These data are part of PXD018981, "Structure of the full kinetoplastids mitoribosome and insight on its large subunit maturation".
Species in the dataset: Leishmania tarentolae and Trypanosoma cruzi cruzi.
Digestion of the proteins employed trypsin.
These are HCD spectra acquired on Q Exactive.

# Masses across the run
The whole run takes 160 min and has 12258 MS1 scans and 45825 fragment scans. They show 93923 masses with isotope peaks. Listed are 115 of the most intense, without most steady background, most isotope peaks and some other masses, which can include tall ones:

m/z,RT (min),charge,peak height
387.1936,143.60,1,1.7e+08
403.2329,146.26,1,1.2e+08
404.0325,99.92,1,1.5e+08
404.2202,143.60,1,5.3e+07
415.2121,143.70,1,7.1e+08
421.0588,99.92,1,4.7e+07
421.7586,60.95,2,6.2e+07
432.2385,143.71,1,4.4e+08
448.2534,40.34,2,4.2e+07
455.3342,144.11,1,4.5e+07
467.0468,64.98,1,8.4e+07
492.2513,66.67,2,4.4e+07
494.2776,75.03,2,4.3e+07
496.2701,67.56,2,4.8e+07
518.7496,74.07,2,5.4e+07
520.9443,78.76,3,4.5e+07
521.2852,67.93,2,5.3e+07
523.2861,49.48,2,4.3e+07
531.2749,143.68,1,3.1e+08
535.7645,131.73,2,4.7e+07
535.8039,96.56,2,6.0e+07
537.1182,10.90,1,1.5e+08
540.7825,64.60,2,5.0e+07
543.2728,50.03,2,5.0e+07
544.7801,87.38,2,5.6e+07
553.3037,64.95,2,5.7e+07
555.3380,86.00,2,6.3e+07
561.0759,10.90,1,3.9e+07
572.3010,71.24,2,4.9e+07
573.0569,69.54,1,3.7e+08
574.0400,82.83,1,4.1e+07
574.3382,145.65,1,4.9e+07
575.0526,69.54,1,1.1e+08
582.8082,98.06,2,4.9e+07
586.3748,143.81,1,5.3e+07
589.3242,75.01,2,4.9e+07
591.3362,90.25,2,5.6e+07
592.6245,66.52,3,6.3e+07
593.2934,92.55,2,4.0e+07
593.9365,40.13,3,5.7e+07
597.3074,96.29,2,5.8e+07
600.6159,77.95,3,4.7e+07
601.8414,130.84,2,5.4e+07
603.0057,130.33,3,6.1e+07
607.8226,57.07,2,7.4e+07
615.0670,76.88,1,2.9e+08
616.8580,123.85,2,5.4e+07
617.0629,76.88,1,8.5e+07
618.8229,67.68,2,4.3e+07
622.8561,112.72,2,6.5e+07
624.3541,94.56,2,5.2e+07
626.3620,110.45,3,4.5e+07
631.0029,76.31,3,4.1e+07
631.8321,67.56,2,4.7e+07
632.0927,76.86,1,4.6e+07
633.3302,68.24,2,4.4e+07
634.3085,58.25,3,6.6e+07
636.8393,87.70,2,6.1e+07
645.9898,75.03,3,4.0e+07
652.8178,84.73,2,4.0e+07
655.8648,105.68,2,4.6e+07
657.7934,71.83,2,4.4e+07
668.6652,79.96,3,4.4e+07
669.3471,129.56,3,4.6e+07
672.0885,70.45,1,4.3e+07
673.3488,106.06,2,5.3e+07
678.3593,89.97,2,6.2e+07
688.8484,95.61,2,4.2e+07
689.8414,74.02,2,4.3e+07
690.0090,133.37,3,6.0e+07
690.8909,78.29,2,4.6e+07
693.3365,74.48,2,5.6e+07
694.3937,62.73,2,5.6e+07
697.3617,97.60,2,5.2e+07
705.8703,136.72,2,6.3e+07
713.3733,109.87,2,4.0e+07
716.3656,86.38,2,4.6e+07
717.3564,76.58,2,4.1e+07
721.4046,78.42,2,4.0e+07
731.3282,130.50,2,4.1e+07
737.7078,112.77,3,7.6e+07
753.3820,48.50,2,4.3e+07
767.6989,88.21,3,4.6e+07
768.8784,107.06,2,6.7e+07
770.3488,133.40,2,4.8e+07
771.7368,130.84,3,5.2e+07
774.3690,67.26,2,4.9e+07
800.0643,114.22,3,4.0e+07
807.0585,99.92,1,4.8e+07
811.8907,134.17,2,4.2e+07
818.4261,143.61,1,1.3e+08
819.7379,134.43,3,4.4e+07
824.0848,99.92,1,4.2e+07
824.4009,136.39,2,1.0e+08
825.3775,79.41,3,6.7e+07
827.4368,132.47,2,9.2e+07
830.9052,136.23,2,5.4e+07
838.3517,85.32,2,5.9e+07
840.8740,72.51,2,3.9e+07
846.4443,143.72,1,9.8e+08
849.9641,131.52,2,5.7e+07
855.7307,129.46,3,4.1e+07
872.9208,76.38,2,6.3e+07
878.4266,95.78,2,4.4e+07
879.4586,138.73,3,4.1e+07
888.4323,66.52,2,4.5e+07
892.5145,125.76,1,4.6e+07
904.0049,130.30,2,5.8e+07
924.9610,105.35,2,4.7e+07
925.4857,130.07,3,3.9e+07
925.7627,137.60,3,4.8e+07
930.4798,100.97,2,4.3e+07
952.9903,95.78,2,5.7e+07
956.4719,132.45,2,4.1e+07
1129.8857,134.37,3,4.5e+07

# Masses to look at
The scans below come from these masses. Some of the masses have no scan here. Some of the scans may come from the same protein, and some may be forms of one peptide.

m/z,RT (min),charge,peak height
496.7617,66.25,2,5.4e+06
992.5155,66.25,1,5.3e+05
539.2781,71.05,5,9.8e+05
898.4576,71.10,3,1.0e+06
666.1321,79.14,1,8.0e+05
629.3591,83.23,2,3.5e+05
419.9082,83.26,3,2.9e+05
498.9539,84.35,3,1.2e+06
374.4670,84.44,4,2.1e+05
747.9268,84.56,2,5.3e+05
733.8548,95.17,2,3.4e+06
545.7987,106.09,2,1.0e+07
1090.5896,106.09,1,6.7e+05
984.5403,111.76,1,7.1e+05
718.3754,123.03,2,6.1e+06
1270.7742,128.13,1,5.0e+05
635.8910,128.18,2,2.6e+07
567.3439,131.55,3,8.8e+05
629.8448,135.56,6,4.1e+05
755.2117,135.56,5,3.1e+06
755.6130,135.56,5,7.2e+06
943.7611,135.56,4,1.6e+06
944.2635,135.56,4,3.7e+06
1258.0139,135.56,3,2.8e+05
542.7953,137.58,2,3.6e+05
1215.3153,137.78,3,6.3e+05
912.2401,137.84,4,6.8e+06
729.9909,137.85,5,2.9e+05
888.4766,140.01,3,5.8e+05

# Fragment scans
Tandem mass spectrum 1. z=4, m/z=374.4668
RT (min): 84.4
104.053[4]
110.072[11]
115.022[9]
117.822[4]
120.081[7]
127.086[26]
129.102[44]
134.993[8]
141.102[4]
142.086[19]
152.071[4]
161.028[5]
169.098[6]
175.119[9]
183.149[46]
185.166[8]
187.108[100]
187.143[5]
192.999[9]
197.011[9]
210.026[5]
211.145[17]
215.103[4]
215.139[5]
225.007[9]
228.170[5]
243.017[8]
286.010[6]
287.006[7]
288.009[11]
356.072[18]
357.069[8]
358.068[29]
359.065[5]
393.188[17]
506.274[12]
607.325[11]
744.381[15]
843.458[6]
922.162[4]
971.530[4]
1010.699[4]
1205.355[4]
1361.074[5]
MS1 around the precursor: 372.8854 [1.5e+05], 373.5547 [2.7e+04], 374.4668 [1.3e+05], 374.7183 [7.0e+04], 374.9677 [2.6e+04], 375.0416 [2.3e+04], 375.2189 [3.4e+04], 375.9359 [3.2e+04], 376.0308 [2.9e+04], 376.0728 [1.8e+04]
Interpretation: DVPLVKVHTIMSR
Chance of being right: 0.99
Source protein: Uncharacterized protein (LtaPh_2710600, A0A640KKI3)
Identified fragments:
* 175.12 = y1
* 393.19 = y3
* 506.27 = y4
* 607.33 = y5
* 744.38 = y6
* 843.46 = y7
* 971.53 = y8
* 215.10 = b2
* 187.11 = a2
* 104.05 = imm. M
* 110.07 = imm. H

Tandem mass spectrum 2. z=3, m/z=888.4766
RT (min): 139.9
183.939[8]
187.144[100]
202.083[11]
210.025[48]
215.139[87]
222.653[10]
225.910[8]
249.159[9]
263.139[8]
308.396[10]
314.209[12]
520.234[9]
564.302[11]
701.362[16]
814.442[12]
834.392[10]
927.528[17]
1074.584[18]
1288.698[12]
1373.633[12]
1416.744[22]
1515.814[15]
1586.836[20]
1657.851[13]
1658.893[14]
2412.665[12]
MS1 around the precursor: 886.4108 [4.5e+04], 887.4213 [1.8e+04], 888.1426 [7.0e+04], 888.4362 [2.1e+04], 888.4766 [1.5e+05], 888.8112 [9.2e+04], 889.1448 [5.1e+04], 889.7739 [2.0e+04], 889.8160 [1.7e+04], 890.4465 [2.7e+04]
Interpretation: TLVSNLDYVAAVENVFLLHSSGVSK via the M+1 peak
Chance of being right: 0.90
Source protein: Uncharacterized protein (LtaPh_2710600, A0A640KKI3)
Identified fragments:
* 564.30 = y6
* 701.36 = y7
* 814.44 = y8
* 927.53 = y9
* 1074.58 = y10
* 1416.74 = y13
* 1515.81 = y14
* 1586.84 = y15
* 215.14 = b2
* 314.21 = b3
* 187.14 = a2
* 202.08 = int SN
* 263.14 = int YV

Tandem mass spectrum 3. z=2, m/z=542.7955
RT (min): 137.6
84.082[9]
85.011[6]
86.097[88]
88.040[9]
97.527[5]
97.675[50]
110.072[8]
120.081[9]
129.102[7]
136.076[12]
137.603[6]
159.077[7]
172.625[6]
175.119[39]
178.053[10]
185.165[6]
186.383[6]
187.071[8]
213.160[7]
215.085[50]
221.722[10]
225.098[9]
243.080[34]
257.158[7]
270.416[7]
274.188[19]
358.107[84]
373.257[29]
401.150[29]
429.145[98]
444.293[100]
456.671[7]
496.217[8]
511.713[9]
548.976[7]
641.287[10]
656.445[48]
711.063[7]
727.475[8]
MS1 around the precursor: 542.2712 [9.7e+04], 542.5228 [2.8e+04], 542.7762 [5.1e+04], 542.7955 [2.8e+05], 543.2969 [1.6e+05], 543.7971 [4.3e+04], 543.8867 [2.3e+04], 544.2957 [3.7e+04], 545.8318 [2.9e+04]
Interpretation: C[Pyro-carbamidomethyl]VDALVAVVR
Chance of being right: 0.75
Not ruled out: something unlisted (confidence 0.25)
Source protein: Uncharacterized protein (LtaPh_2710600, A0A640KKI3), if the peptide is right
Identified fragments:
* 175.12 = y1
* 274.19 = y2
* 373.26 = y3
* 444.29 = y4
* 656.45 = y6
* 727.48 = y7
* 243.08 = b2
* 358.11 = b3
* 429.15 = b4
* 257.16 = y2-NH3
* 215.09 = a2
* 401.15 = a4
* 159.08 = int DA-CO
* 185.17 = int LV-CO
* 187.07 = int DA
* 213.16 = int LV
* 86.10 = imm. L/I
* 88.04 = imm. D

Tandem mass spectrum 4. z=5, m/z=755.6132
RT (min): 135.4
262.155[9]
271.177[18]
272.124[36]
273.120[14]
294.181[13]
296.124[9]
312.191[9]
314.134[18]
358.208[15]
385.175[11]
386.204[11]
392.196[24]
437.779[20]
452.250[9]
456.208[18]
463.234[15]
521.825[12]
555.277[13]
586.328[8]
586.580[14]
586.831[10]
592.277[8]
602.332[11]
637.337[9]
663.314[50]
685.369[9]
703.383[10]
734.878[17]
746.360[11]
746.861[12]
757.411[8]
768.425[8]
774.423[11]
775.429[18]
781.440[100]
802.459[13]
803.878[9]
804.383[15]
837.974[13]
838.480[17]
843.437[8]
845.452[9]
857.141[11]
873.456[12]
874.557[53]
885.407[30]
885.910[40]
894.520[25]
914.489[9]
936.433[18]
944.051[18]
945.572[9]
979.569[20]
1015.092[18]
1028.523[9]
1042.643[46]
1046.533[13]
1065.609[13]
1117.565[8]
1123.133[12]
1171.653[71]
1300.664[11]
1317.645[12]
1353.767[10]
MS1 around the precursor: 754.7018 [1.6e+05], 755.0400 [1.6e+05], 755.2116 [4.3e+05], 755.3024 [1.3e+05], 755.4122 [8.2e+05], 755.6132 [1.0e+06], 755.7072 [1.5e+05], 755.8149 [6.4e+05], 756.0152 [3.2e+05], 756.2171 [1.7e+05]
Interpretation: AEAPFFPLTASAGGLPDTAAVLAHLSSHPAPYVVLRK via the M+2 peak
Chance of being right: 0.99
Source protein: Uncharacterized protein (LtaPh_2710600, A0A640KKI3)
Identified fragments:
* 874.56 = y7
* 437.78 = y7(2+)
* 1042.64 = y9
* 521.83 = y9(2+)
* 1353.77 = y12
* 802.46 = y14(2+)
* 837.97 = y15(2+)
* 894.52 = y16(2+)
* 944.05 = y17(2+)
* 979.57 = y18(2+)
* 1015.09 = y19(2+)
* 1065.61 = y20(2+)
* 1123.13 = y21(2+)
* 1171.65 = y22(2+)
* 781.44 = y22(3+)
* 857.14 = y25(3+)
* 272.12 = b3
* 663.31 = b6
* 873.46 = b8
* 1317.65 = b14
* 845.45 = a8
* 273.12 = int SAGG
* 294.18 = int PLT-H2O
* 296.12 = int PDT-H2O
* 312.19 = int PLT
* 314.13 = int PDT
* 385.18 = int PDTA
* 392.20 = int PFF
* 456.21 = int PDTAA
* 463.23 = int APFF
* 555.28 = int PDTAAV
* 602.33 = int PFFPL
* 703.38 = int PFFPLT
* 838.48 = y15(2+) 13C

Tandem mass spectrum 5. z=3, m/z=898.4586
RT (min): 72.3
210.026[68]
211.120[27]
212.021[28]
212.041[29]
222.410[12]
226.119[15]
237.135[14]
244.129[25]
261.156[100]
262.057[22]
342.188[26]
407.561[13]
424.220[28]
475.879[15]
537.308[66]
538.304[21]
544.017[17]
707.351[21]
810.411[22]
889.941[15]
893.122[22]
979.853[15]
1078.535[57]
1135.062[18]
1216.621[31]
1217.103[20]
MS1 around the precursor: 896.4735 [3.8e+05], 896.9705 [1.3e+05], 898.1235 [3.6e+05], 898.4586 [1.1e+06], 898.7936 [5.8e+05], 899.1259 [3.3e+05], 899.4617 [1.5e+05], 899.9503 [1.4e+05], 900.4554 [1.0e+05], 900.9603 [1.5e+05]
Interpretation: ARNPQHTLRGEHSPLTSTGDLYNK via the M+1 peak
Chance of being right: 0.60
Not ruled out: something unlisted (confidence 0.40)
Source protein: Uncharacterized protein (LtaPh_2710600, A0A640KKI3), if the peptide is right
Identified fragments:
* 261.16 = y2
* 424.22 = y3
* 537.31 = y4
* 810.41 = y7
* 342.19 = b3
* 1078.54 = b20(2+)
* 1135.06 = b21(2+)
* 1216.62 = b22(2+)
* 244.13 = y2-NH3
* 211.12 = b2-NH3
* 889.94 = b16-NH3(2+)
* 226.12 = int PQ

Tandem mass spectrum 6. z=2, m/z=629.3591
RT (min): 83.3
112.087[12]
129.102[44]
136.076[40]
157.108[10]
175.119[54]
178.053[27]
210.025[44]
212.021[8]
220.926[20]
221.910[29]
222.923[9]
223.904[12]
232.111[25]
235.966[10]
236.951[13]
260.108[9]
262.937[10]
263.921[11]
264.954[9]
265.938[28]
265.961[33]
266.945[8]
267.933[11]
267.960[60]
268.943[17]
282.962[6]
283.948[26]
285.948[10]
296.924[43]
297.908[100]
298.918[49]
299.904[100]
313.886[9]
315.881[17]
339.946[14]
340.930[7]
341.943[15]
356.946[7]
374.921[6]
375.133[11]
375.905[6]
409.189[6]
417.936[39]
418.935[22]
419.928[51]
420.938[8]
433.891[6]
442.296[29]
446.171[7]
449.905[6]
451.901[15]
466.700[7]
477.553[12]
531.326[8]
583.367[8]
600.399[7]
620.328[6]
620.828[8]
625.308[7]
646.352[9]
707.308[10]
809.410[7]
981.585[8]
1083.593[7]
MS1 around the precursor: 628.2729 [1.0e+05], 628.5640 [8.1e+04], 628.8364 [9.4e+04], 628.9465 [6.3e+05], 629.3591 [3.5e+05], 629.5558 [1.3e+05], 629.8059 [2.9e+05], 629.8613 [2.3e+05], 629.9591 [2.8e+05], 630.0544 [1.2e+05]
Interpretation: C[Carbamidomethyl]VDALVAVVRR
Chance of being right: 0.90
Source protein: Uncharacterized protein (LtaPh_2710600, A0A640KKI3)
Identified fragments:
* 175.12 = y1
* 600.40 = y5
* 442.30 = y8(2+)
* 260.11 = b2
* 375.13 = b3
* 446.17 = b4
* 1083.59 = b10
* 157.11 = y1-H2O
* 583.37 = y5-NH3
* 981.59 = y9-NH3
* 232.11 = a2
* 112.09 = imm. R-NH3

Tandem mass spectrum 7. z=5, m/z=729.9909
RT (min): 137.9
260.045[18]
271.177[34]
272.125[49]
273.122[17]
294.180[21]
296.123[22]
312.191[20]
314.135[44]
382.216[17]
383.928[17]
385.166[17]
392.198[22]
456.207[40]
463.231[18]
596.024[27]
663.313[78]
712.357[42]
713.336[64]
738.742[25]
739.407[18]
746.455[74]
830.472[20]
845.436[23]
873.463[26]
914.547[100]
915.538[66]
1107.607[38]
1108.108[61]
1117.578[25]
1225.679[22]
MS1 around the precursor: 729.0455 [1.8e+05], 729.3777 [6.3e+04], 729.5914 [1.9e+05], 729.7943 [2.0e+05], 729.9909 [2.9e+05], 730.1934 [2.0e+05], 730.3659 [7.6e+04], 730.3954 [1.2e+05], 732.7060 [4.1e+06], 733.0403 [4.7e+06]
Interpretation: AEAPFFPLTASAGGLPDTAAVLAHLSSHPAPYVVLR via the M+2 peak
Chance of being right: 0.90
Source protein: Uncharacterized protein (LtaPh_2710600, A0A640KKI3)
Identified fragments:
* 746.46 = y6
* 914.55 = y8
* 1225.68 = y11
* 830.47 = y15(2+)
* 915.54 = y17(2+)
* 1107.61 = y21(2+)
* 738.74 = y21(3+)
* 272.13 = b3
* 663.31 = b6
* 873.46 = b8
* 271.18 = y2-NH3
* 273.12 = int SAGG
* 294.18 = int PLT-H2O
* 296.12 = int PDT-H2O
* 312.19 = int PLT
* 314.14 = int PDT
* 392.20 = int PFF
* 456.21 = int PDTAA
* 1108.11 = y21(2+) 13C

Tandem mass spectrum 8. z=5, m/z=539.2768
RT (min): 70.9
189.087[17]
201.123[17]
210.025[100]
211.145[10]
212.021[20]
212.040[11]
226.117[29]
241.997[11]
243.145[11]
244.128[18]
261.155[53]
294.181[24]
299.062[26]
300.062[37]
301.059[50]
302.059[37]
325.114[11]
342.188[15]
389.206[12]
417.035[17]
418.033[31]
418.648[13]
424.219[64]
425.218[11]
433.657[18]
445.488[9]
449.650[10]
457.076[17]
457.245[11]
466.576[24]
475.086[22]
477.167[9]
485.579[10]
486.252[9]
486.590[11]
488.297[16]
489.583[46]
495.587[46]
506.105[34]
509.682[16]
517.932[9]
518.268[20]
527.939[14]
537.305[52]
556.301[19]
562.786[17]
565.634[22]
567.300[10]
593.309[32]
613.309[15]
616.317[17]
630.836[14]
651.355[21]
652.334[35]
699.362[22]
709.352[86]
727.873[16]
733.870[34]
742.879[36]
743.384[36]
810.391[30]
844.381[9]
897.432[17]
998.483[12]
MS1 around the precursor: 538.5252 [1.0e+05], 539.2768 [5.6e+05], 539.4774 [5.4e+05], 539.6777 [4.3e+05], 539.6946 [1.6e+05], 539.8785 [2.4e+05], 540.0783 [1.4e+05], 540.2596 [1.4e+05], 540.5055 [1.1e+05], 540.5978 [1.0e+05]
Interpretation: ARNPQHTLRGEHSPLTSTGDLYNK
Chance of being right: 0.99
Source protein: Uncharacterized protein (LtaPh_2710600, A0A640KKI3)
Identified fragments:
* 261.16 = y2
* 424.22 = y3
* 537.31 = y4
* 652.33 = y5
* 709.35 = y6
* 897.43 = y8
* 998.48 = y9
* 342.19 = b3
* 567.30 = b5
* 630.84 = b11(2+)
* 699.36 = b12(2+)
* 466.58 = b12(3+)
* 742.88 = b13(2+)
* 495.59 = b13(3+)
* 527.94 = b14(3+)
* 565.63 = b15(3+)
* 243.15 = y2-H2O
* 244.13 = y2-NH3
* 733.87 = b13-H2O(2+)
* 743.38 = b13(2+) 13C

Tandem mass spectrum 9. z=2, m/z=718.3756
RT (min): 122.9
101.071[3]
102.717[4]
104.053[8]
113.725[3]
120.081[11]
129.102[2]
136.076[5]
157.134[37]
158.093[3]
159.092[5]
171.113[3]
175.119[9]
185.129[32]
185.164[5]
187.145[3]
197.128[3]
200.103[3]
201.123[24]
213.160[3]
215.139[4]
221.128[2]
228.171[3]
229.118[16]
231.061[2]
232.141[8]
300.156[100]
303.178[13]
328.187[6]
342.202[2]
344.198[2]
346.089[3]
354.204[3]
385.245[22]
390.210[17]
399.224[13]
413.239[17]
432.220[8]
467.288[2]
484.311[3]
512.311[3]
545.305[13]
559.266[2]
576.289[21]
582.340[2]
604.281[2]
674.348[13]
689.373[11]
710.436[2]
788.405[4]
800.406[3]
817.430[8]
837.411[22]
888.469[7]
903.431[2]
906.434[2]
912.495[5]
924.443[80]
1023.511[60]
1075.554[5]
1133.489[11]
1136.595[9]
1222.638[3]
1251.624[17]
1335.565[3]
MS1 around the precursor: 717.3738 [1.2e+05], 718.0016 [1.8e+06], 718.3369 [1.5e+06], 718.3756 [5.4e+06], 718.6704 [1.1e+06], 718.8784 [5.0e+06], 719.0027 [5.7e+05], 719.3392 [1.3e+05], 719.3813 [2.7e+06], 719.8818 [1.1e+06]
Interpretation: ALDIVSYELEAGR
Chance of being right: 0.99
Source protein: Uncharacterized protein (LtaPh_2710600, A0A640KKI3)
Identified fragments:
* 175.12 = y1
* 232.14 = y2
* 303.18 = y3
* 432.22 = y4
* 545.31 = y5
* 674.35 = y6
* 837.41 = y7
* 924.44 = y8
* 1023.51 = y9
* 1136.60 = y10
* 1251.62 = y11
* 185.13 = b2
* 300.16 = b3
* 413.24 = b4
* 512.31 = b5
* 158.09 = y1-NH3
* 906.43 = y8-H2O
* 157.13 = a2
* 385.25 = a4
* 484.31 = a5
* 185.16 = int IV-CO
* 201.12 = int LD-CO
* 213.16 = int IV
* 229.12 = int LD
* 328.19 = int DIV
* 342.20 = int LDI
* 136.08 = imm. Y
Looks chimeric with: FGRENLADDDMAQLWGTGR [z=3] - y4 390.21, y5 576.29, b5 604.28, y6 689.37, b7 788.41, y7 817.43, y8 888.47, b8 903.43, b10 1133.49, b12 1335.57

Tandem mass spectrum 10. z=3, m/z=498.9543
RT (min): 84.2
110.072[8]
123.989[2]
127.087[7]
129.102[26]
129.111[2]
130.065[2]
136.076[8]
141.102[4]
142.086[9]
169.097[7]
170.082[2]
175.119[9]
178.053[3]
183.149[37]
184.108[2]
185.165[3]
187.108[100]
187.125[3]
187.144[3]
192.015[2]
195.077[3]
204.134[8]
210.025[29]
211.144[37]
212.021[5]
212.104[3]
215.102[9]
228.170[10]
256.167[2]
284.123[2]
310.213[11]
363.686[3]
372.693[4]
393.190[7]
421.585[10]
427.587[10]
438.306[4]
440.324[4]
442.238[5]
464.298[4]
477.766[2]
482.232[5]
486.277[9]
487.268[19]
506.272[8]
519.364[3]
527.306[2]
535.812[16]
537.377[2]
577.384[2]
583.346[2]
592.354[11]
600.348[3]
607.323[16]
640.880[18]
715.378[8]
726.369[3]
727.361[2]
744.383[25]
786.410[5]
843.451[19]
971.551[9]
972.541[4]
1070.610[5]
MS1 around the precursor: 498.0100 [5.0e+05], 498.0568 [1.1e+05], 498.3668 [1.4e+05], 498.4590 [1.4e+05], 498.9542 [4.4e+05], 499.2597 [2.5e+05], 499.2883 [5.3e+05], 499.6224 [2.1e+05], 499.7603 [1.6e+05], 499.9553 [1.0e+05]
The same neutral mass as scan 1, at another charge and at about the same time. The peaks in common include scan 1's b2, y1, y3, y4, y5, y6, y7 and y8.
Interpretation: DVPLVKVHTIMSR
Chance of being right: 0.99
Source protein: Uncharacterized protein (LtaPh_2710600, A0A640KKI3)
Identified fragments:
* 175.12 = y1
* 393.19 = y3
* 506.27 = y4
* 607.32 = y5
* 744.38 = y6
* 372.69 = y6(2+)
* 843.45 = y7
* 971.55 = y8
* 486.28 = y8(2+)
* 1070.61 = y9
* 535.81 = y9(2+)
* 592.35 = y10(2+)
* 640.88 = y11(2+)
* 427.59 = y11(3+)
* 215.10 = b2
* 726.37 = y6-H2O
* 727.36 = y6-NH3
* 363.69 = y6-H2O(2+)
* 477.77 = y8-NH3(2+)
* 527.31 = y9-NH3(2+)
* 583.35 = y10-H2O(2+)
* 972.54 = b9-NH3
* 187.11 = a2
* 183.15 = int PL-CO
* 211.14 = int PL
* 228.17 = int VK
* 310.21 = int VPL
* 438.31 = int PLVK
* 440.32 = int LVKV
* 464.30 = int VKVH
* 537.38 = int PLVKV
* 110.07 = imm. H

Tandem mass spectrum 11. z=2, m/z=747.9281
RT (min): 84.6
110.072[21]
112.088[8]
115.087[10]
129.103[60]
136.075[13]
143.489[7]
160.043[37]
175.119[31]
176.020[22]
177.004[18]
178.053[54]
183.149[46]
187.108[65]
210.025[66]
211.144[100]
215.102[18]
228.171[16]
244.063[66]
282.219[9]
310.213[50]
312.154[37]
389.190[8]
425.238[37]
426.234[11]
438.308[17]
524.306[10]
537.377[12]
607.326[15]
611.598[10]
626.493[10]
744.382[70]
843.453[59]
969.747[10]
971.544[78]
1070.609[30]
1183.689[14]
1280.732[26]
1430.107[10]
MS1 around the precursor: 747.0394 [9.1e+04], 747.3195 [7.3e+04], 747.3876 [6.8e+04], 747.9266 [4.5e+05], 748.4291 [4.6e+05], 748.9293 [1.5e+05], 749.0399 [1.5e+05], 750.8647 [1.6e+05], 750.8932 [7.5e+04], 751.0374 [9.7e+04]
The same neutral mass as scan 10, in a different charge state and at about the same time. The peaks in common include scan 10's b2, y1, y5, y6, y7, y8 and y9.
Interpretation: DVPLVKVHTIMSR
Chance of being right: 0.99
Source protein: Uncharacterized protein (LtaPh_2710600, A0A640KKI3)
Identified fragments:
* 175.12 = y1
* 607.33 = y5
* 744.38 = y6
* 843.45 = y7
* 971.54 = y8
* 1070.61 = y9
* 1183.69 = y10
* 1280.73 = y11
* 215.10 = b2
* 312.15 = b3
* 425.24 = b4
* 524.31 = b5
* 187.11 = a2
* 183.15 = int PL-CO
* 211.14 = int PL
* 228.17 = int VK
* 310.21 = int VPL
* 438.31 = int PLVK
* 537.38 = int PLVKV
* 110.07 = imm. H
* 112.09 = imm. R-NH3

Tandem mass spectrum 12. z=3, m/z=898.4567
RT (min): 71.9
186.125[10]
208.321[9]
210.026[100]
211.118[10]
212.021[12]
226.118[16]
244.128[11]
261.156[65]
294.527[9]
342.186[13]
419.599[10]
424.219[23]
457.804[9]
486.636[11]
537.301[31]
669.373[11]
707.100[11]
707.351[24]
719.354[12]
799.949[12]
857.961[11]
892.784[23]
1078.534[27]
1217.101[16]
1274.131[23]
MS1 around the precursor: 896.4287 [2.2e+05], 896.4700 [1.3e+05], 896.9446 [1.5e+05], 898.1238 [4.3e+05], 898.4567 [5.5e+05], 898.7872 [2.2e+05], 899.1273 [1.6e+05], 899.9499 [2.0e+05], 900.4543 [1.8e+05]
Interpretation: ARNPQHTLRGEHSPLTSTGDLYNK via the M+1 peak
Chance of being right: 0.60
Not ruled out: something unlisted (confidence 0.40)
Source protein: Uncharacterized protein (LtaPh_2710600, A0A640KKI3), if the peptide is right
Identified fragments:
* 261.16 = y2
* 424.22 = y3
* 537.30 = y4
* 342.19 = b3
* 1078.53 = b20(2+)
* 244.13 = y2-NH3
* 211.12 = b2-NH3

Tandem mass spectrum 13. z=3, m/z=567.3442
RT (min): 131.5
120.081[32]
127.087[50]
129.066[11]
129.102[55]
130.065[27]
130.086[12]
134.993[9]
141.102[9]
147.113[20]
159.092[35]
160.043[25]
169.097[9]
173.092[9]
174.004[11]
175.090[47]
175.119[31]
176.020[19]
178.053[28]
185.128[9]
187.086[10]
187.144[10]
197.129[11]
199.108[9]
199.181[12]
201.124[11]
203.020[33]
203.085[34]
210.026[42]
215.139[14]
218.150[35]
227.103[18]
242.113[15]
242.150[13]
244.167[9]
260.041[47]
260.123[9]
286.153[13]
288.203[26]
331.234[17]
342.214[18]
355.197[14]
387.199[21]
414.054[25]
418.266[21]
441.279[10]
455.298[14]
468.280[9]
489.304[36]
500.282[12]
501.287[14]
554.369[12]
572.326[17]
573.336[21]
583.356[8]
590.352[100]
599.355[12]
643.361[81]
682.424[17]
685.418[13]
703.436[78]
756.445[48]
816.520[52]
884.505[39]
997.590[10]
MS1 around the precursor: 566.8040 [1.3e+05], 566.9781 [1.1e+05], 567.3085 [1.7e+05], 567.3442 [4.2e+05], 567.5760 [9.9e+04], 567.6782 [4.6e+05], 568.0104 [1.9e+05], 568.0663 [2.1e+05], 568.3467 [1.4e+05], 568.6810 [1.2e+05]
Interpretation: AMVKAAALQLLTASLAK
Chance of being right: 0.99
Source protein: Uncharacterized protein (LtaPh_2710600, A0A640KKI3)
Identified fragments:
* 147.11 = y1
* 218.15 = y2
* 331.23 = y3
* 418.27 = y4
* 489.30 = y5
* 590.35 = y6
* 703.44 = y7
* 816.52 = y8
* 203.09 = b2
* 501.29 = b5
* 572.33 = b6
* 643.36 = b7
* 756.45 = b8
* 884.51 = b9
* 997.59 = b10
* 129.10 = y1-H2O
* 130.09 = y1-NH3
* 201.12 = y2-NH3
* 175.09 = a2
* 173.09 = int TA
* 185.13 = int AL
* 187.14 = int LT-CO
* 197.13 = int LT-H2O
* 215.14 = int LT
* 242.11 = int TAS-H2O
* 242.15 = int LQ
* 260.12 = int TAS
* 342.21 = int KAAA

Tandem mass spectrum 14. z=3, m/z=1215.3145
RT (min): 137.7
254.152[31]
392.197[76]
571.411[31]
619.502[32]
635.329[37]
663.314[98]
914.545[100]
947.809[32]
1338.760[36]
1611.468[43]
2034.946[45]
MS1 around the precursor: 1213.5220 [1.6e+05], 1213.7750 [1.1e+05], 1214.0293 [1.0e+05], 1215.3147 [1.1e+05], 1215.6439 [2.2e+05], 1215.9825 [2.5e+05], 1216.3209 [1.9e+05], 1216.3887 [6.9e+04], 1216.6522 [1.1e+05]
Interpretation: AEAPFFPLTASAGGLPDTAAVLAHLSSHPAPYVVLR
Chance of being right: 0.60
Not ruled out: something unlisted (confidence 0.40)
Source protein: Uncharacterized protein (LtaPh_2710600, A0A640KKI3), if the peptide is right
Identified fragments:
* 914.55 = y8
* 1338.76 = y12
* 663.31 = b6
* 392.20 = int PFF

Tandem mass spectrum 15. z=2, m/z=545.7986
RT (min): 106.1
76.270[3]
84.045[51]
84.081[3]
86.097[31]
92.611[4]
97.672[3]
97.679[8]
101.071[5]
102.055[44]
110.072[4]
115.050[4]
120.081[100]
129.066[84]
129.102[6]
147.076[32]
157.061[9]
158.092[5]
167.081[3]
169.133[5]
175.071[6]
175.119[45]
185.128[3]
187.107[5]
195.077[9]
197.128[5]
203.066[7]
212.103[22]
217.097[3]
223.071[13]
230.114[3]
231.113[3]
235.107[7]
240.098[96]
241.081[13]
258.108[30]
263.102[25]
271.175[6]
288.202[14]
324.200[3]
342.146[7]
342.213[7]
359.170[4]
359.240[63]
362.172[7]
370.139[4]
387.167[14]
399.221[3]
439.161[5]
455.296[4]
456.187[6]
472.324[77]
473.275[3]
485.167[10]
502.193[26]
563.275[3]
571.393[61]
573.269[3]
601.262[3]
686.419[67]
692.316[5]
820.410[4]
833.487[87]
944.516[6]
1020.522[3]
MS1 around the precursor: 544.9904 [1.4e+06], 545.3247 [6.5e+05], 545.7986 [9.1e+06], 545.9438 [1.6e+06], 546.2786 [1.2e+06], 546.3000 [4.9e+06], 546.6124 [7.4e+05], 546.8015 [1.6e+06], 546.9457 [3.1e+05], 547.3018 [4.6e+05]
Interpretation: EQFDVIALR
Chance of being right: 0.99
Source protein: Uncharacterized protein (LtaPh_2710600, A0A640KKI3)
Identified fragments:
* 175.12 = y1
* 288.20 = y2
* 359.24 = y3
* 472.32 = y4
* 571.39 = y5
* 686.42 = y6
* 833.49 = y7
* 258.11 = b2
* 158.09 = y1-NH3
* 271.18 = y2-NH3
* 342.21 = y3-NH3
* 455.30 = y4-NH3
* 944.52 = y8-NH3
* 240.10 = b2-H2O
* 241.08 = b2-NH3
* 387.17 = b3-H2O
* 502.19 = b4-H2O
* 601.26 = b5-H2O
* 102.06 = a1
* 230.11 = a2
* 185.13 = int IA
* 235.11 = int FD-CO
* 263.10 = int FD
* 362.17 = int FDV
* 399.22 = int DVIA
* 84.05 = imm. E-H2O
* 86.10 = imm. L/I
* 101.07 = imm. Q
* 120.08 = imm. F
Looks chimeric with: SDLTAQSLKEAWMR [z=3] - b2 203.07, y4 563.28, y5 692.32, y6 820.41, y8 1020.52

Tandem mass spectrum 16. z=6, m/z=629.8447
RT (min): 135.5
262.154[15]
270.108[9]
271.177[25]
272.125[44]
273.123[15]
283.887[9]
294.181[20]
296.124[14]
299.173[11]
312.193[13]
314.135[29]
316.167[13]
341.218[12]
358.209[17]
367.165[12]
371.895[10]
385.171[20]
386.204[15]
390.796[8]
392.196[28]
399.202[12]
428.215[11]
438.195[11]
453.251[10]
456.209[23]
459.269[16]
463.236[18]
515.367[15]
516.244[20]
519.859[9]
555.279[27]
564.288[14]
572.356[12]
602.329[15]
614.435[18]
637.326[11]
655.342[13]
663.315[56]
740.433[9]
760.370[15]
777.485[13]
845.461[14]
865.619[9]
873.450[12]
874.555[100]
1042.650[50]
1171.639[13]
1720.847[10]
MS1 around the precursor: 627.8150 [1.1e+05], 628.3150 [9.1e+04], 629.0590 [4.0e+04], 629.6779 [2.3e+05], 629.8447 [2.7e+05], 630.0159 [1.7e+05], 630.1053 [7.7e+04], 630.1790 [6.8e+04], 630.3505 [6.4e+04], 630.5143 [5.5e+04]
Interpretation: AEAPFFPLTASAGGLPDTAAVLAHLSSHPAPYVVLRK via the M+2 peak
Chance of being right: 0.90
Source protein: Uncharacterized protein (LtaPh_2710600, A0A640KKI3)
Identified fragments:
* 515.37 = y4
* 614.44 = y5
* 777.49 = y6
* 874.56 = y7
* 1042.65 = y9
* 1171.64 = y22(2+)
* 272.13 = b3
* 516.24 = b5
* 663.32 = b6
* 760.37 = b7
* 873.45 = b8
* 845.46 = a8
* 294.18 = int PLT-H2O
* 296.12 = int PDT-H2O
* 299.17 = int AGGL
* 312.19 = int PLT
* 314.14 = int PDT
* 316.17 = int APF
* 385.17 = int PDTA
* 392.20 = int PFF
* 456.21 = int PDTAA
* 463.24 = int APFF
* 555.28 = int PDTAAV

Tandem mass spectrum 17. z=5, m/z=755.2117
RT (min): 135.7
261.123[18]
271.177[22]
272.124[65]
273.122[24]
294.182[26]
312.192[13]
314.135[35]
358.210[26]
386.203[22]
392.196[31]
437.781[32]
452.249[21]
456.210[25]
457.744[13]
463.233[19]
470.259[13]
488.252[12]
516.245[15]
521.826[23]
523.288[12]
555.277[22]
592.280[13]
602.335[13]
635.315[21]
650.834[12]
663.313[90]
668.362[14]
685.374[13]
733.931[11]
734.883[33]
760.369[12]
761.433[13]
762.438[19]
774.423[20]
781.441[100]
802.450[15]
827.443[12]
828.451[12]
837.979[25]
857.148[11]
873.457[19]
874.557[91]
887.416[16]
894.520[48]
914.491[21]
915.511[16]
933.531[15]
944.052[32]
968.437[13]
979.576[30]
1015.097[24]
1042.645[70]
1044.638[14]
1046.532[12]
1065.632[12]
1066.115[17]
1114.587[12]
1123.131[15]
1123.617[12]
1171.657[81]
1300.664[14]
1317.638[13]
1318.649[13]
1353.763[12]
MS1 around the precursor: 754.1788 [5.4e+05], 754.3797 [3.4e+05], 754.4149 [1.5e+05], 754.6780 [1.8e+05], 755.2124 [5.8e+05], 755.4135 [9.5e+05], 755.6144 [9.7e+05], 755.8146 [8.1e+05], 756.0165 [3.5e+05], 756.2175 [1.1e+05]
Interpretation: AEAPFFPLTASAGGLPDTAAVLAHLSSHPAPYVVLRK
Chance of being right: 0.99
Source protein: Uncharacterized protein (LtaPh_2710600, A0A640KKI3)
Identified fragments:
* 874.56 = y7
* 437.78 = y7(2+)
* 1042.65 = y9
* 521.83 = y9(2+)
* 1353.76 = y12
* 733.93 = y13(2+)
* 802.45 = y14(2+)
* 837.98 = y15(2+)
* 894.52 = y16(2+)
* 944.05 = y17(2+)
* 979.58 = y18(2+)
* 1015.10 = y19(2+)
* 1065.63 = y20(2+)
* 1123.13 = y21(2+)
* 1171.66 = y22(2+)
* 781.44 = y22(3+)
* 857.15 = y25(3+)
* 933.53 = y28(3+)
* 272.12 = b3
* 516.25 = b5
* 663.31 = b6
* 760.37 = b7
* 873.46 = b8
* 1317.64 = b14
* 488.25 = a5
* 261.12 = int PY
* 273.12 = int SAGG
* 294.18 = int PLT-H2O
* 312.19 = int PLT
* 314.14 = int PDT
* 392.20 = int PFF
* 456.21 = int PDTAA
* 463.23 = int APFF
* 470.26 = int PLTAS
* 555.28 = int PDTAAV
* 602.34 = int PFFPL
* 1318.65 = b14 13C

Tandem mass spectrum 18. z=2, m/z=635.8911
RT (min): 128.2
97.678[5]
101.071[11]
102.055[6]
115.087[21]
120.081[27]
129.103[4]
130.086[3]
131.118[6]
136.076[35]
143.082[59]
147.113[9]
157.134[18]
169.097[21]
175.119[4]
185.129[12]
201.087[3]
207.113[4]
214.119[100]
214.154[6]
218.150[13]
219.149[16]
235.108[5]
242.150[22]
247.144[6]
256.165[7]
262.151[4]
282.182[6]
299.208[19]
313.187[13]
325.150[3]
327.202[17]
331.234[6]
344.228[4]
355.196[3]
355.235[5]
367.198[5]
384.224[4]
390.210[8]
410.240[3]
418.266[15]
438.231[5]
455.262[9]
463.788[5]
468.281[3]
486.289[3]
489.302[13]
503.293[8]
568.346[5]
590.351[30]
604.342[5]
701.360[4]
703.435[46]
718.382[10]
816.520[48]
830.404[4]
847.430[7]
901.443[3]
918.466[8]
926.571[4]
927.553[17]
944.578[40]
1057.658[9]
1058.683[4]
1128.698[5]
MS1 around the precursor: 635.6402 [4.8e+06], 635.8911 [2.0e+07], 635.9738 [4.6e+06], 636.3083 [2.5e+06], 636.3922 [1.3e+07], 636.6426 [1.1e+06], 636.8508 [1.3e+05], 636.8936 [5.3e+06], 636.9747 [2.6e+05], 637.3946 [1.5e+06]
Relative to scan 13, the neutral mass is about 429.24 Da lighter. Recurring here: scan 13's y1, y2, y3, y4, y5, y6, y7 and y8. Moved by the same mass: that scan's b6 to 143.08 (b2 here), b7 to 214.12 (b3 here), b8 to 327.20 (b4 here), b9 to 455.26 (b5 here), b10 to 568.35 (b6 here).
Interpretation: AAALQLLTASLAK
Chance of being right: 0.99
Source protein: Uncharacterized protein (LtaPh_2710600, A0A640KKI3)
Identified fragments:
* 147.11 = y1
* 218.15 = y2
* 331.23 = y3
* 418.27 = y4
* 489.30 = y5
* 590.35 = y6
* 703.44 = y7
* 816.52 = y8
* 944.58 = y9
* 1057.66 = y10
* 1128.70 = y11
* 143.08 = b2
* 214.12 = b3
* 327.20 = b4
* 455.26 = b5
* 568.35 = b6
* 129.10 = y1-H2O
* 130.09 = y1-NH3
* 926.57 = y9-H2O
* 927.55 = y9-NH3
* 463.79 = y9-H2O(2+)
* 438.23 = b5-NH3
* 115.09 = a2
* 299.21 = a4
* 157.13 = int AL-CO
* 185.13 = int AL
* 214.15 = int LQ-CO
* 242.15 = int LQ
* 256.17 = int AAL
* 313.19 = int ALQ
* 355.24 = int LQL
* 384.22 = int AALQ
* 101.07 = imm. Q

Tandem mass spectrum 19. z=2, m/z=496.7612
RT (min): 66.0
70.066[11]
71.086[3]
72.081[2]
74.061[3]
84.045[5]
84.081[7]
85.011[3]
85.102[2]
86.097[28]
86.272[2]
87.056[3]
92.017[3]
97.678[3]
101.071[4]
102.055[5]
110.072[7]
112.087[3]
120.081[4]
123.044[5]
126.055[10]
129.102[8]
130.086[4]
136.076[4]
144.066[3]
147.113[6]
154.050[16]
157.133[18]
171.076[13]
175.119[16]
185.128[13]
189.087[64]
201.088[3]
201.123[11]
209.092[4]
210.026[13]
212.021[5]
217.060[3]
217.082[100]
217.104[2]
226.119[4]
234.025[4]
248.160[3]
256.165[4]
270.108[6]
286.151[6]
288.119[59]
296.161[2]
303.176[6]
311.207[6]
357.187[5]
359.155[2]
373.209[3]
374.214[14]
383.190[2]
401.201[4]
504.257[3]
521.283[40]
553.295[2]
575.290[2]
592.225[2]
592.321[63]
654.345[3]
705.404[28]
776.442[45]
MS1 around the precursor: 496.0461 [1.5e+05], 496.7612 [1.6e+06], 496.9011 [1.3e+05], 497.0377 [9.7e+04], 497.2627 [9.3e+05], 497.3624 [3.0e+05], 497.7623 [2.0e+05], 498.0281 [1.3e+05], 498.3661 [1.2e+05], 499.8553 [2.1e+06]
Interpretation: SEALAFAQR
Chance of being right: 0.99
Source protein: Uncharacterized protein (LtaPh_2710600, A0A640KKI3)
Identified fragments:
* 175.12 = y1
* 303.18 = y2
* 374.21 = y3
* 521.28 = y4
* 592.32 = y5
* 705.40 = y6
* 776.44 = y7
* 217.08 = b2
* 288.12 = b3
* 401.20 = b4
* 286.15 = y2-NH3
* 357.19 = y3-NH3
* 504.26 = y4-NH3
* 575.29 = y5-NH3
* 270.11 = b3-H2O
* 383.19 = b4-H2O
* 189.09 = a2
* 373.21 = a4
* 157.13 = int AL-CO
* 185.13 = int AL
* 201.09 = int EA
* 256.17 = int ALA
* 84.05 = imm. E-H2O
* 86.10 = imm. L/I
* 101.07 = imm. Q
* 102.06 = imm. E
* 112.09 = imm. R-NH3
* 120.08 = imm. F

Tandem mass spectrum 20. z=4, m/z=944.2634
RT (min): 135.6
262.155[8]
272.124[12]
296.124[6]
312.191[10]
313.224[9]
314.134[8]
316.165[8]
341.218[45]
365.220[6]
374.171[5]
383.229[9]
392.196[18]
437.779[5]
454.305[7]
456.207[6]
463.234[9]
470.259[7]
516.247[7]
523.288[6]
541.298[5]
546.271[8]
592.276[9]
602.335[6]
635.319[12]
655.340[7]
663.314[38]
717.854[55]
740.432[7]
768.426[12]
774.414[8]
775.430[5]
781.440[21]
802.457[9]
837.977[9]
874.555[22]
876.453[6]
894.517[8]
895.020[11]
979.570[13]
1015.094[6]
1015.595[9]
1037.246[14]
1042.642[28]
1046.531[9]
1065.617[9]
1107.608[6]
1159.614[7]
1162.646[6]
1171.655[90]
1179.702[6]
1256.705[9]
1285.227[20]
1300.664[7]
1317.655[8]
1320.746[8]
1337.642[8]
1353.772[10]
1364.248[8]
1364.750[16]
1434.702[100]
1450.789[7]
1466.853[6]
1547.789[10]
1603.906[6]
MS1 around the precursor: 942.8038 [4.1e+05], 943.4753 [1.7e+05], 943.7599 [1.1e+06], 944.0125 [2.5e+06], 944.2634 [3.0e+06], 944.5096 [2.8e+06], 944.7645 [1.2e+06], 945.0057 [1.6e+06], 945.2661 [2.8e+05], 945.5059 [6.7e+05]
Interpretation: AEAPFFPLTASAGGLPDTAAVLAHLSSHPAPYVVLRK via the M+2 peak
Chance of being right: 0.99
Source protein: Uncharacterized protein (LtaPh_2710600, A0A640KKI3)
Identified fragments:
* 874.56 = y7
* 437.78 = y7(2+)
* 1042.64 = y9
* 1179.70 = y10
* 1353.77 = y12
* 1466.85 = y13
* 1603.91 = y14
* 802.46 = y14(2+)
* 837.98 = y15(2+)
* 894.52 = y16(2+)
* 979.57 = y18(2+)
* 1015.09 = y19(2+)
* 1065.62 = y20(2+)
* 1171.66 = y22(2+)
* 781.44 = y22(3+)
* 1256.71 = y24(2+)
* 1285.23 = y25(2+)
* 1320.75 = y26(2+)
* 1364.25 = y27(2+)
* 1037.25 = y31(3+)
* 272.12 = b3
* 516.25 = b5
* 663.31 = b6
* 1317.66 = b14
* 1162.65 = y22-H2O(2+)
* 635.32 = a6
* 296.12 = int PDT-H2O
* 312.19 = int PLT
* 314.13 = int PDT
* 316.17 = int APF
* 383.23 = int PLTA
* 392.20 = int PFF
* 456.21 = int PDTAA
* 463.23 = int APFF
* 470.26 = int PLTAS
* 541.30 = int PLTASA
* 602.34 = int PFFPL
* 895.02 = y16(2+) 13C
* 1015.60 = y19(2+) 13C
* 1364.75 = y27(2+) 13C

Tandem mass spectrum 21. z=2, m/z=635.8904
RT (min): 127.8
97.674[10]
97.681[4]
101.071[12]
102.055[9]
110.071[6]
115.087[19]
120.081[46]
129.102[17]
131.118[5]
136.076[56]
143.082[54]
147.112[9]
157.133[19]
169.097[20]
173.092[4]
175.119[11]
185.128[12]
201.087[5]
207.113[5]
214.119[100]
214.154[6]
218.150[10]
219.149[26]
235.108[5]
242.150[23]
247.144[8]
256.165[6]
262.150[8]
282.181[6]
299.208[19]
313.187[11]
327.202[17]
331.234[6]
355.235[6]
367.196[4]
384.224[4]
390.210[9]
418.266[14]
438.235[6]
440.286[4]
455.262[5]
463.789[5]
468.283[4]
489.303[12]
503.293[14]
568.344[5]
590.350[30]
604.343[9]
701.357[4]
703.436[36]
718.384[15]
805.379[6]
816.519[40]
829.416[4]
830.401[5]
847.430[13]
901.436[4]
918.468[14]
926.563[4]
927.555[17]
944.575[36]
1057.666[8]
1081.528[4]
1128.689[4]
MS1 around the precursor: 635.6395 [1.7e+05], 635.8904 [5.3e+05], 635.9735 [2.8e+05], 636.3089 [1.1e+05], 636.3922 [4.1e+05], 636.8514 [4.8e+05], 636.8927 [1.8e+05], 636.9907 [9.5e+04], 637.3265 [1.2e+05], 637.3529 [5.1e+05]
Same precursor as scan 18 and at about the same time. Shared peaks include scan 18's y4, y5, y6, y7, y8, y9, y10 and y11.
Interpretation: AAALQLLTASLAK
Chance of being right: 0.99
Source protein: Uncharacterized protein (LtaPh_2710600, A0A640KKI3)
Identified fragments:
* 147.11 = y1
* 218.15 = y2
* 331.23 = y3
* 418.27 = y4
* 489.30 = y5
* 590.35 = y6
* 703.44 = y7
* 816.52 = y8
* 944.58 = y9
* 1057.67 = y10
* 1128.69 = y11
* 143.08 = b2
* 214.12 = b3
* 327.20 = b4
* 455.26 = b5
* 568.34 = b6
* 129.10 = y1-H2O
* 926.56 = y9-H2O
* 927.56 = y9-NH3
* 463.79 = y9-H2O(2+)
* 438.24 = b5-NH3
* 115.09 = a2
* 299.21 = a4
* 157.13 = int AL-CO
* 173.09 = int TA
* 185.13 = int AL
* 214.15 = int LQ-CO
* 242.15 = int LQ
* 256.17 = int AAL
* 313.19 = int ALQ
* 355.24 = int LQL
* 384.22 = int AALQ
* 101.07 = imm. Q

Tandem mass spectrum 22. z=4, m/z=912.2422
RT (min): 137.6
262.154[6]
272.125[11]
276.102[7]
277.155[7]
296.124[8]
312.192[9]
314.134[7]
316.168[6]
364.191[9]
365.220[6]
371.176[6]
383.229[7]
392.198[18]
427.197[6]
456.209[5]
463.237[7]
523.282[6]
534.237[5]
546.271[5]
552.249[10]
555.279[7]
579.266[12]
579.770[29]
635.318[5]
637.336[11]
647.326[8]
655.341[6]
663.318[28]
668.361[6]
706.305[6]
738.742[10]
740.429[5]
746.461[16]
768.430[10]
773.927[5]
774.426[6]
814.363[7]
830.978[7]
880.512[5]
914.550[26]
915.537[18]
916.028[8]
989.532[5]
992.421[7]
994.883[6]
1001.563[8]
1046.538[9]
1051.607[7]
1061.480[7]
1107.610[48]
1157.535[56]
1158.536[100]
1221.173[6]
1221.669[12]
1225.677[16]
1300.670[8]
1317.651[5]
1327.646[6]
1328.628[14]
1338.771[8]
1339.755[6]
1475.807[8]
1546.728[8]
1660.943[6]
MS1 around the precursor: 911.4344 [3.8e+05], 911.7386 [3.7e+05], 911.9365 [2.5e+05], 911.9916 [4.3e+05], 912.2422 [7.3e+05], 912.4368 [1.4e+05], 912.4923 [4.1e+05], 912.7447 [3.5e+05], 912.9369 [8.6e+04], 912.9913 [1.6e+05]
Interpretation: AEAPFFPLTASAGGLPDTAAVLAHLSSHPAPYVVLR via the M+2 peak
Chance of being right: 0.90
Source protein: Uncharacterized protein (LtaPh_2710600, A0A640KKI3)
Identified fragments:
* 746.46 = y6
* 914.55 = y8
* 1051.61 = y9
* 1225.68 = y11
* 1338.77 = y12
* 1475.81 = y13
* 773.93 = y14(2+)
* 915.54 = y17(2+)
* 1001.56 = y19(2+)
* 1107.61 = y21(2+)
* 738.74 = y21(3+)
* 1221.17 = y24(2+)
* 272.13 = b3
* 663.32 = b6
* 1317.65 = b14
* 365.22 = y6-NH3(2+)
* 635.32 = a6
* 296.12 = int PDT-H2O
* 312.19 = int PLT
* 314.13 = int PDT
* 316.17 = int APF
* 383.23 = int PLTA
* 392.20 = int PFF
* 456.21 = int PDTAA
* 463.24 = int APFF
* 555.28 = int PDTAAV
* 774.43 = y14(2+) 13C
* 1221.67 = y24(2+) 13C

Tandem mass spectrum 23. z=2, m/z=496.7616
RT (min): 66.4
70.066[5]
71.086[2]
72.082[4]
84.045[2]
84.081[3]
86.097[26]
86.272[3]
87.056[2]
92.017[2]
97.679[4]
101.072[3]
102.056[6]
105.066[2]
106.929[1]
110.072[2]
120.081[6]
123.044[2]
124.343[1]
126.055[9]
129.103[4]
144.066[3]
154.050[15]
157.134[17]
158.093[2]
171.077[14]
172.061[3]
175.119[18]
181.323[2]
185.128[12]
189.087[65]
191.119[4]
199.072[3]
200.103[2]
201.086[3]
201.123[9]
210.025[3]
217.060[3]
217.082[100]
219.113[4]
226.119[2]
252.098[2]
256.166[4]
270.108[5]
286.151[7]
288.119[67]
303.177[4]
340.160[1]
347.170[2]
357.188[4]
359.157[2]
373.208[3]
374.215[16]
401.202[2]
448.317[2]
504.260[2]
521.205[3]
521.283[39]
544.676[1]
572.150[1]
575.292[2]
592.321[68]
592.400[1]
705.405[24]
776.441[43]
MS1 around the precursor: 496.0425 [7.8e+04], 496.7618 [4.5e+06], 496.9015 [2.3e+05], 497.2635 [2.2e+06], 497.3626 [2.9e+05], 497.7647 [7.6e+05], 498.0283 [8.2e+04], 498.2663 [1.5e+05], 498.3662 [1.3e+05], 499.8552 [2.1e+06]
The same precursor as scan 19 and at about the same time. Shared peaks include that scan's b4, y1, y2, y3, y4, y5, y6 and y7.
Interpretation: SEALAFAQR
Chance of being right: 0.99
Source protein: Uncharacterized protein (LtaPh_2710600, A0A640KKI3)
Identified fragments:
* 175.12 = y1
* 303.18 = y2
* 374.22 = y3
* 521.28 = y4
* 592.32 = y5
* 705.41 = y6
* 776.44 = y7
* 217.08 = b2
* 288.12 = b3
* 401.20 = b4
* 158.09 = y1-NH3
* 286.15 = y2-NH3
* 357.19 = y3-NH3
* 504.26 = y4-NH3
* 575.29 = y5-NH3
* 199.07 = b2-H2O
* 270.11 = b3-H2O
* 189.09 = a2
* 373.21 = a4
* 157.13 = int AL-CO
* 185.13 = int AL
* 191.12 = int AF-CO
* 200.10 = int AQ
* 201.09 = int EA
* 219.11 = int AF
* 256.17 = int ALA
* 347.17 = int FAQ
* 84.05 = imm. E-H2O
* 86.10 = imm. L/I
* 101.07 = imm. Q
* 102.06 = imm. E
* 120.08 = imm. F

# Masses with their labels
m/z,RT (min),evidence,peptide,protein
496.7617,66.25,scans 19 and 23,SEALAFAQR,Uncharacterized protein (A0A640KKI3)
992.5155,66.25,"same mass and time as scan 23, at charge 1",SEALAFAQR,Uncharacterized protein (A0A640KKI3)
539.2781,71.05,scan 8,ARNPQHTLRGEHSPLTSTGDLYNK,Uncharacterized protein (A0A640KKI3)
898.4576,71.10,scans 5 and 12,ARNPQHTLRGEHSPLTSTGDLYNK via the M+1 peak (uncertain),"Uncharacterized protein (A0A640KKI3), if the peptide is right"
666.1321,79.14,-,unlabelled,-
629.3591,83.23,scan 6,C[Carbamidomethyl]VDALVAVVRR,Uncharacterized protein (A0A640KKI3)
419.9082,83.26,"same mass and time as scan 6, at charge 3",C[Carbamidomethyl]VDALVAVVRR,Uncharacterized protein (A0A640KKI3)
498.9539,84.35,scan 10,DVPLVKVHTIMSR,Uncharacterized protein (A0A640KKI3)
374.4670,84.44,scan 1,DVPLVKVHTIMSR,Uncharacterized protein (A0A640KKI3)
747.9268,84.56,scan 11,DVPLVKVHTIMSR,Uncharacterized protein (A0A640KKI3)
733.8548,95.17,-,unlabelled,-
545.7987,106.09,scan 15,EQFDVIALR,Uncharacterized protein (A0A640KKI3)
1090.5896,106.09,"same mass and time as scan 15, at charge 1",EQFDVIALR,Uncharacterized protein (A0A640KKI3)
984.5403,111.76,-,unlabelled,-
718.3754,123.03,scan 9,ALDIVSYELEAGR,Uncharacterized protein (A0A640KKI3)
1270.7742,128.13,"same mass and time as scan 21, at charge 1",AAALQLLTASLAK,Uncharacterized protein (A0A640KKI3)
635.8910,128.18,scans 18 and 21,AAALQLLTASLAK,Uncharacterized protein (A0A640KKI3)
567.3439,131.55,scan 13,AMVKAAALQLLTASLAK,Uncharacterized protein (A0A640KKI3)
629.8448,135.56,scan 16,AEAPFFPLTASAGGLPDTAAVLAHLSSHPAPYVVLRK via the M+2 peak,Uncharacterized protein (A0A640KKI3)
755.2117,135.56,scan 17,AEAPFFPLTASAGGLPDTAAVLAHLSSHPAPYVVLRK,Uncharacterized protein (A0A640KKI3)
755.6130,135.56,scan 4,AEAPFFPLTASAGGLPDTAAVLAHLSSHPAPYVVLRK via the M+2 peak,Uncharacterized protein (A0A640KKI3)
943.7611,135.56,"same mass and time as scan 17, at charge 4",AEAPFFPLTASAGGLPDTAAVLAHLSSHPAPYVVLRK,Uncharacterized protein (A0A640KKI3)
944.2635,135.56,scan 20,AEAPFFPLTASAGGLPDTAAVLAHLSSHPAPYVVLRK via the M+2 peak,Uncharacterized protein (A0A640KKI3)
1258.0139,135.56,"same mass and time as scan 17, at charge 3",AEAPFFPLTASAGGLPDTAAVLAHLSSHPAPYVVLRK,Uncharacterized protein (A0A640KKI3)
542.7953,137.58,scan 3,C[Pyro-carbamidomethyl]VDALVAVVR (uncertain),"Uncharacterized protein (A0A640KKI3), if the peptide is right"
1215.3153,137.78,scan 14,AEAPFFPLTASAGGLPDTAAVLAHLSSHPAPYVVLR (uncertain),"Uncharacterized protein (A0A640KKI3), if the peptide is right"
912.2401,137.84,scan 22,AEAPFFPLTASAGGLPDTAAVLAHLSSHPAPYVVLR via the M+2 peak,Uncharacterized protein (A0A640KKI3)
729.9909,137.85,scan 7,AEAPFFPLTASAGGLPDTAAVLAHLSSHPAPYVVLR via the M+2 peak,Uncharacterized protein (A0A640KKI3)
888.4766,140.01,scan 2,TLVSNLDYVAAVENVFLLHSSGVSK via the M+1 peak,Uncharacterized protein (A0A640KKI3)

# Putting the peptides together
- Scans 1, 2, 4, 6, 7, 8, 9, 10, 11, 13, 15, 16, 17, 18, 19, 20, 21, 22 and 23: 11 peptides of Uncharacterized protein (LtaPh_2710600, A0A640KKI3). These scans cover residues 606-622, 650-667, 684-720, 729-764, 801-813, 848-860 and 864-887 of its 996 residues. Scans 3, 5, 12 and 14 may belong here too.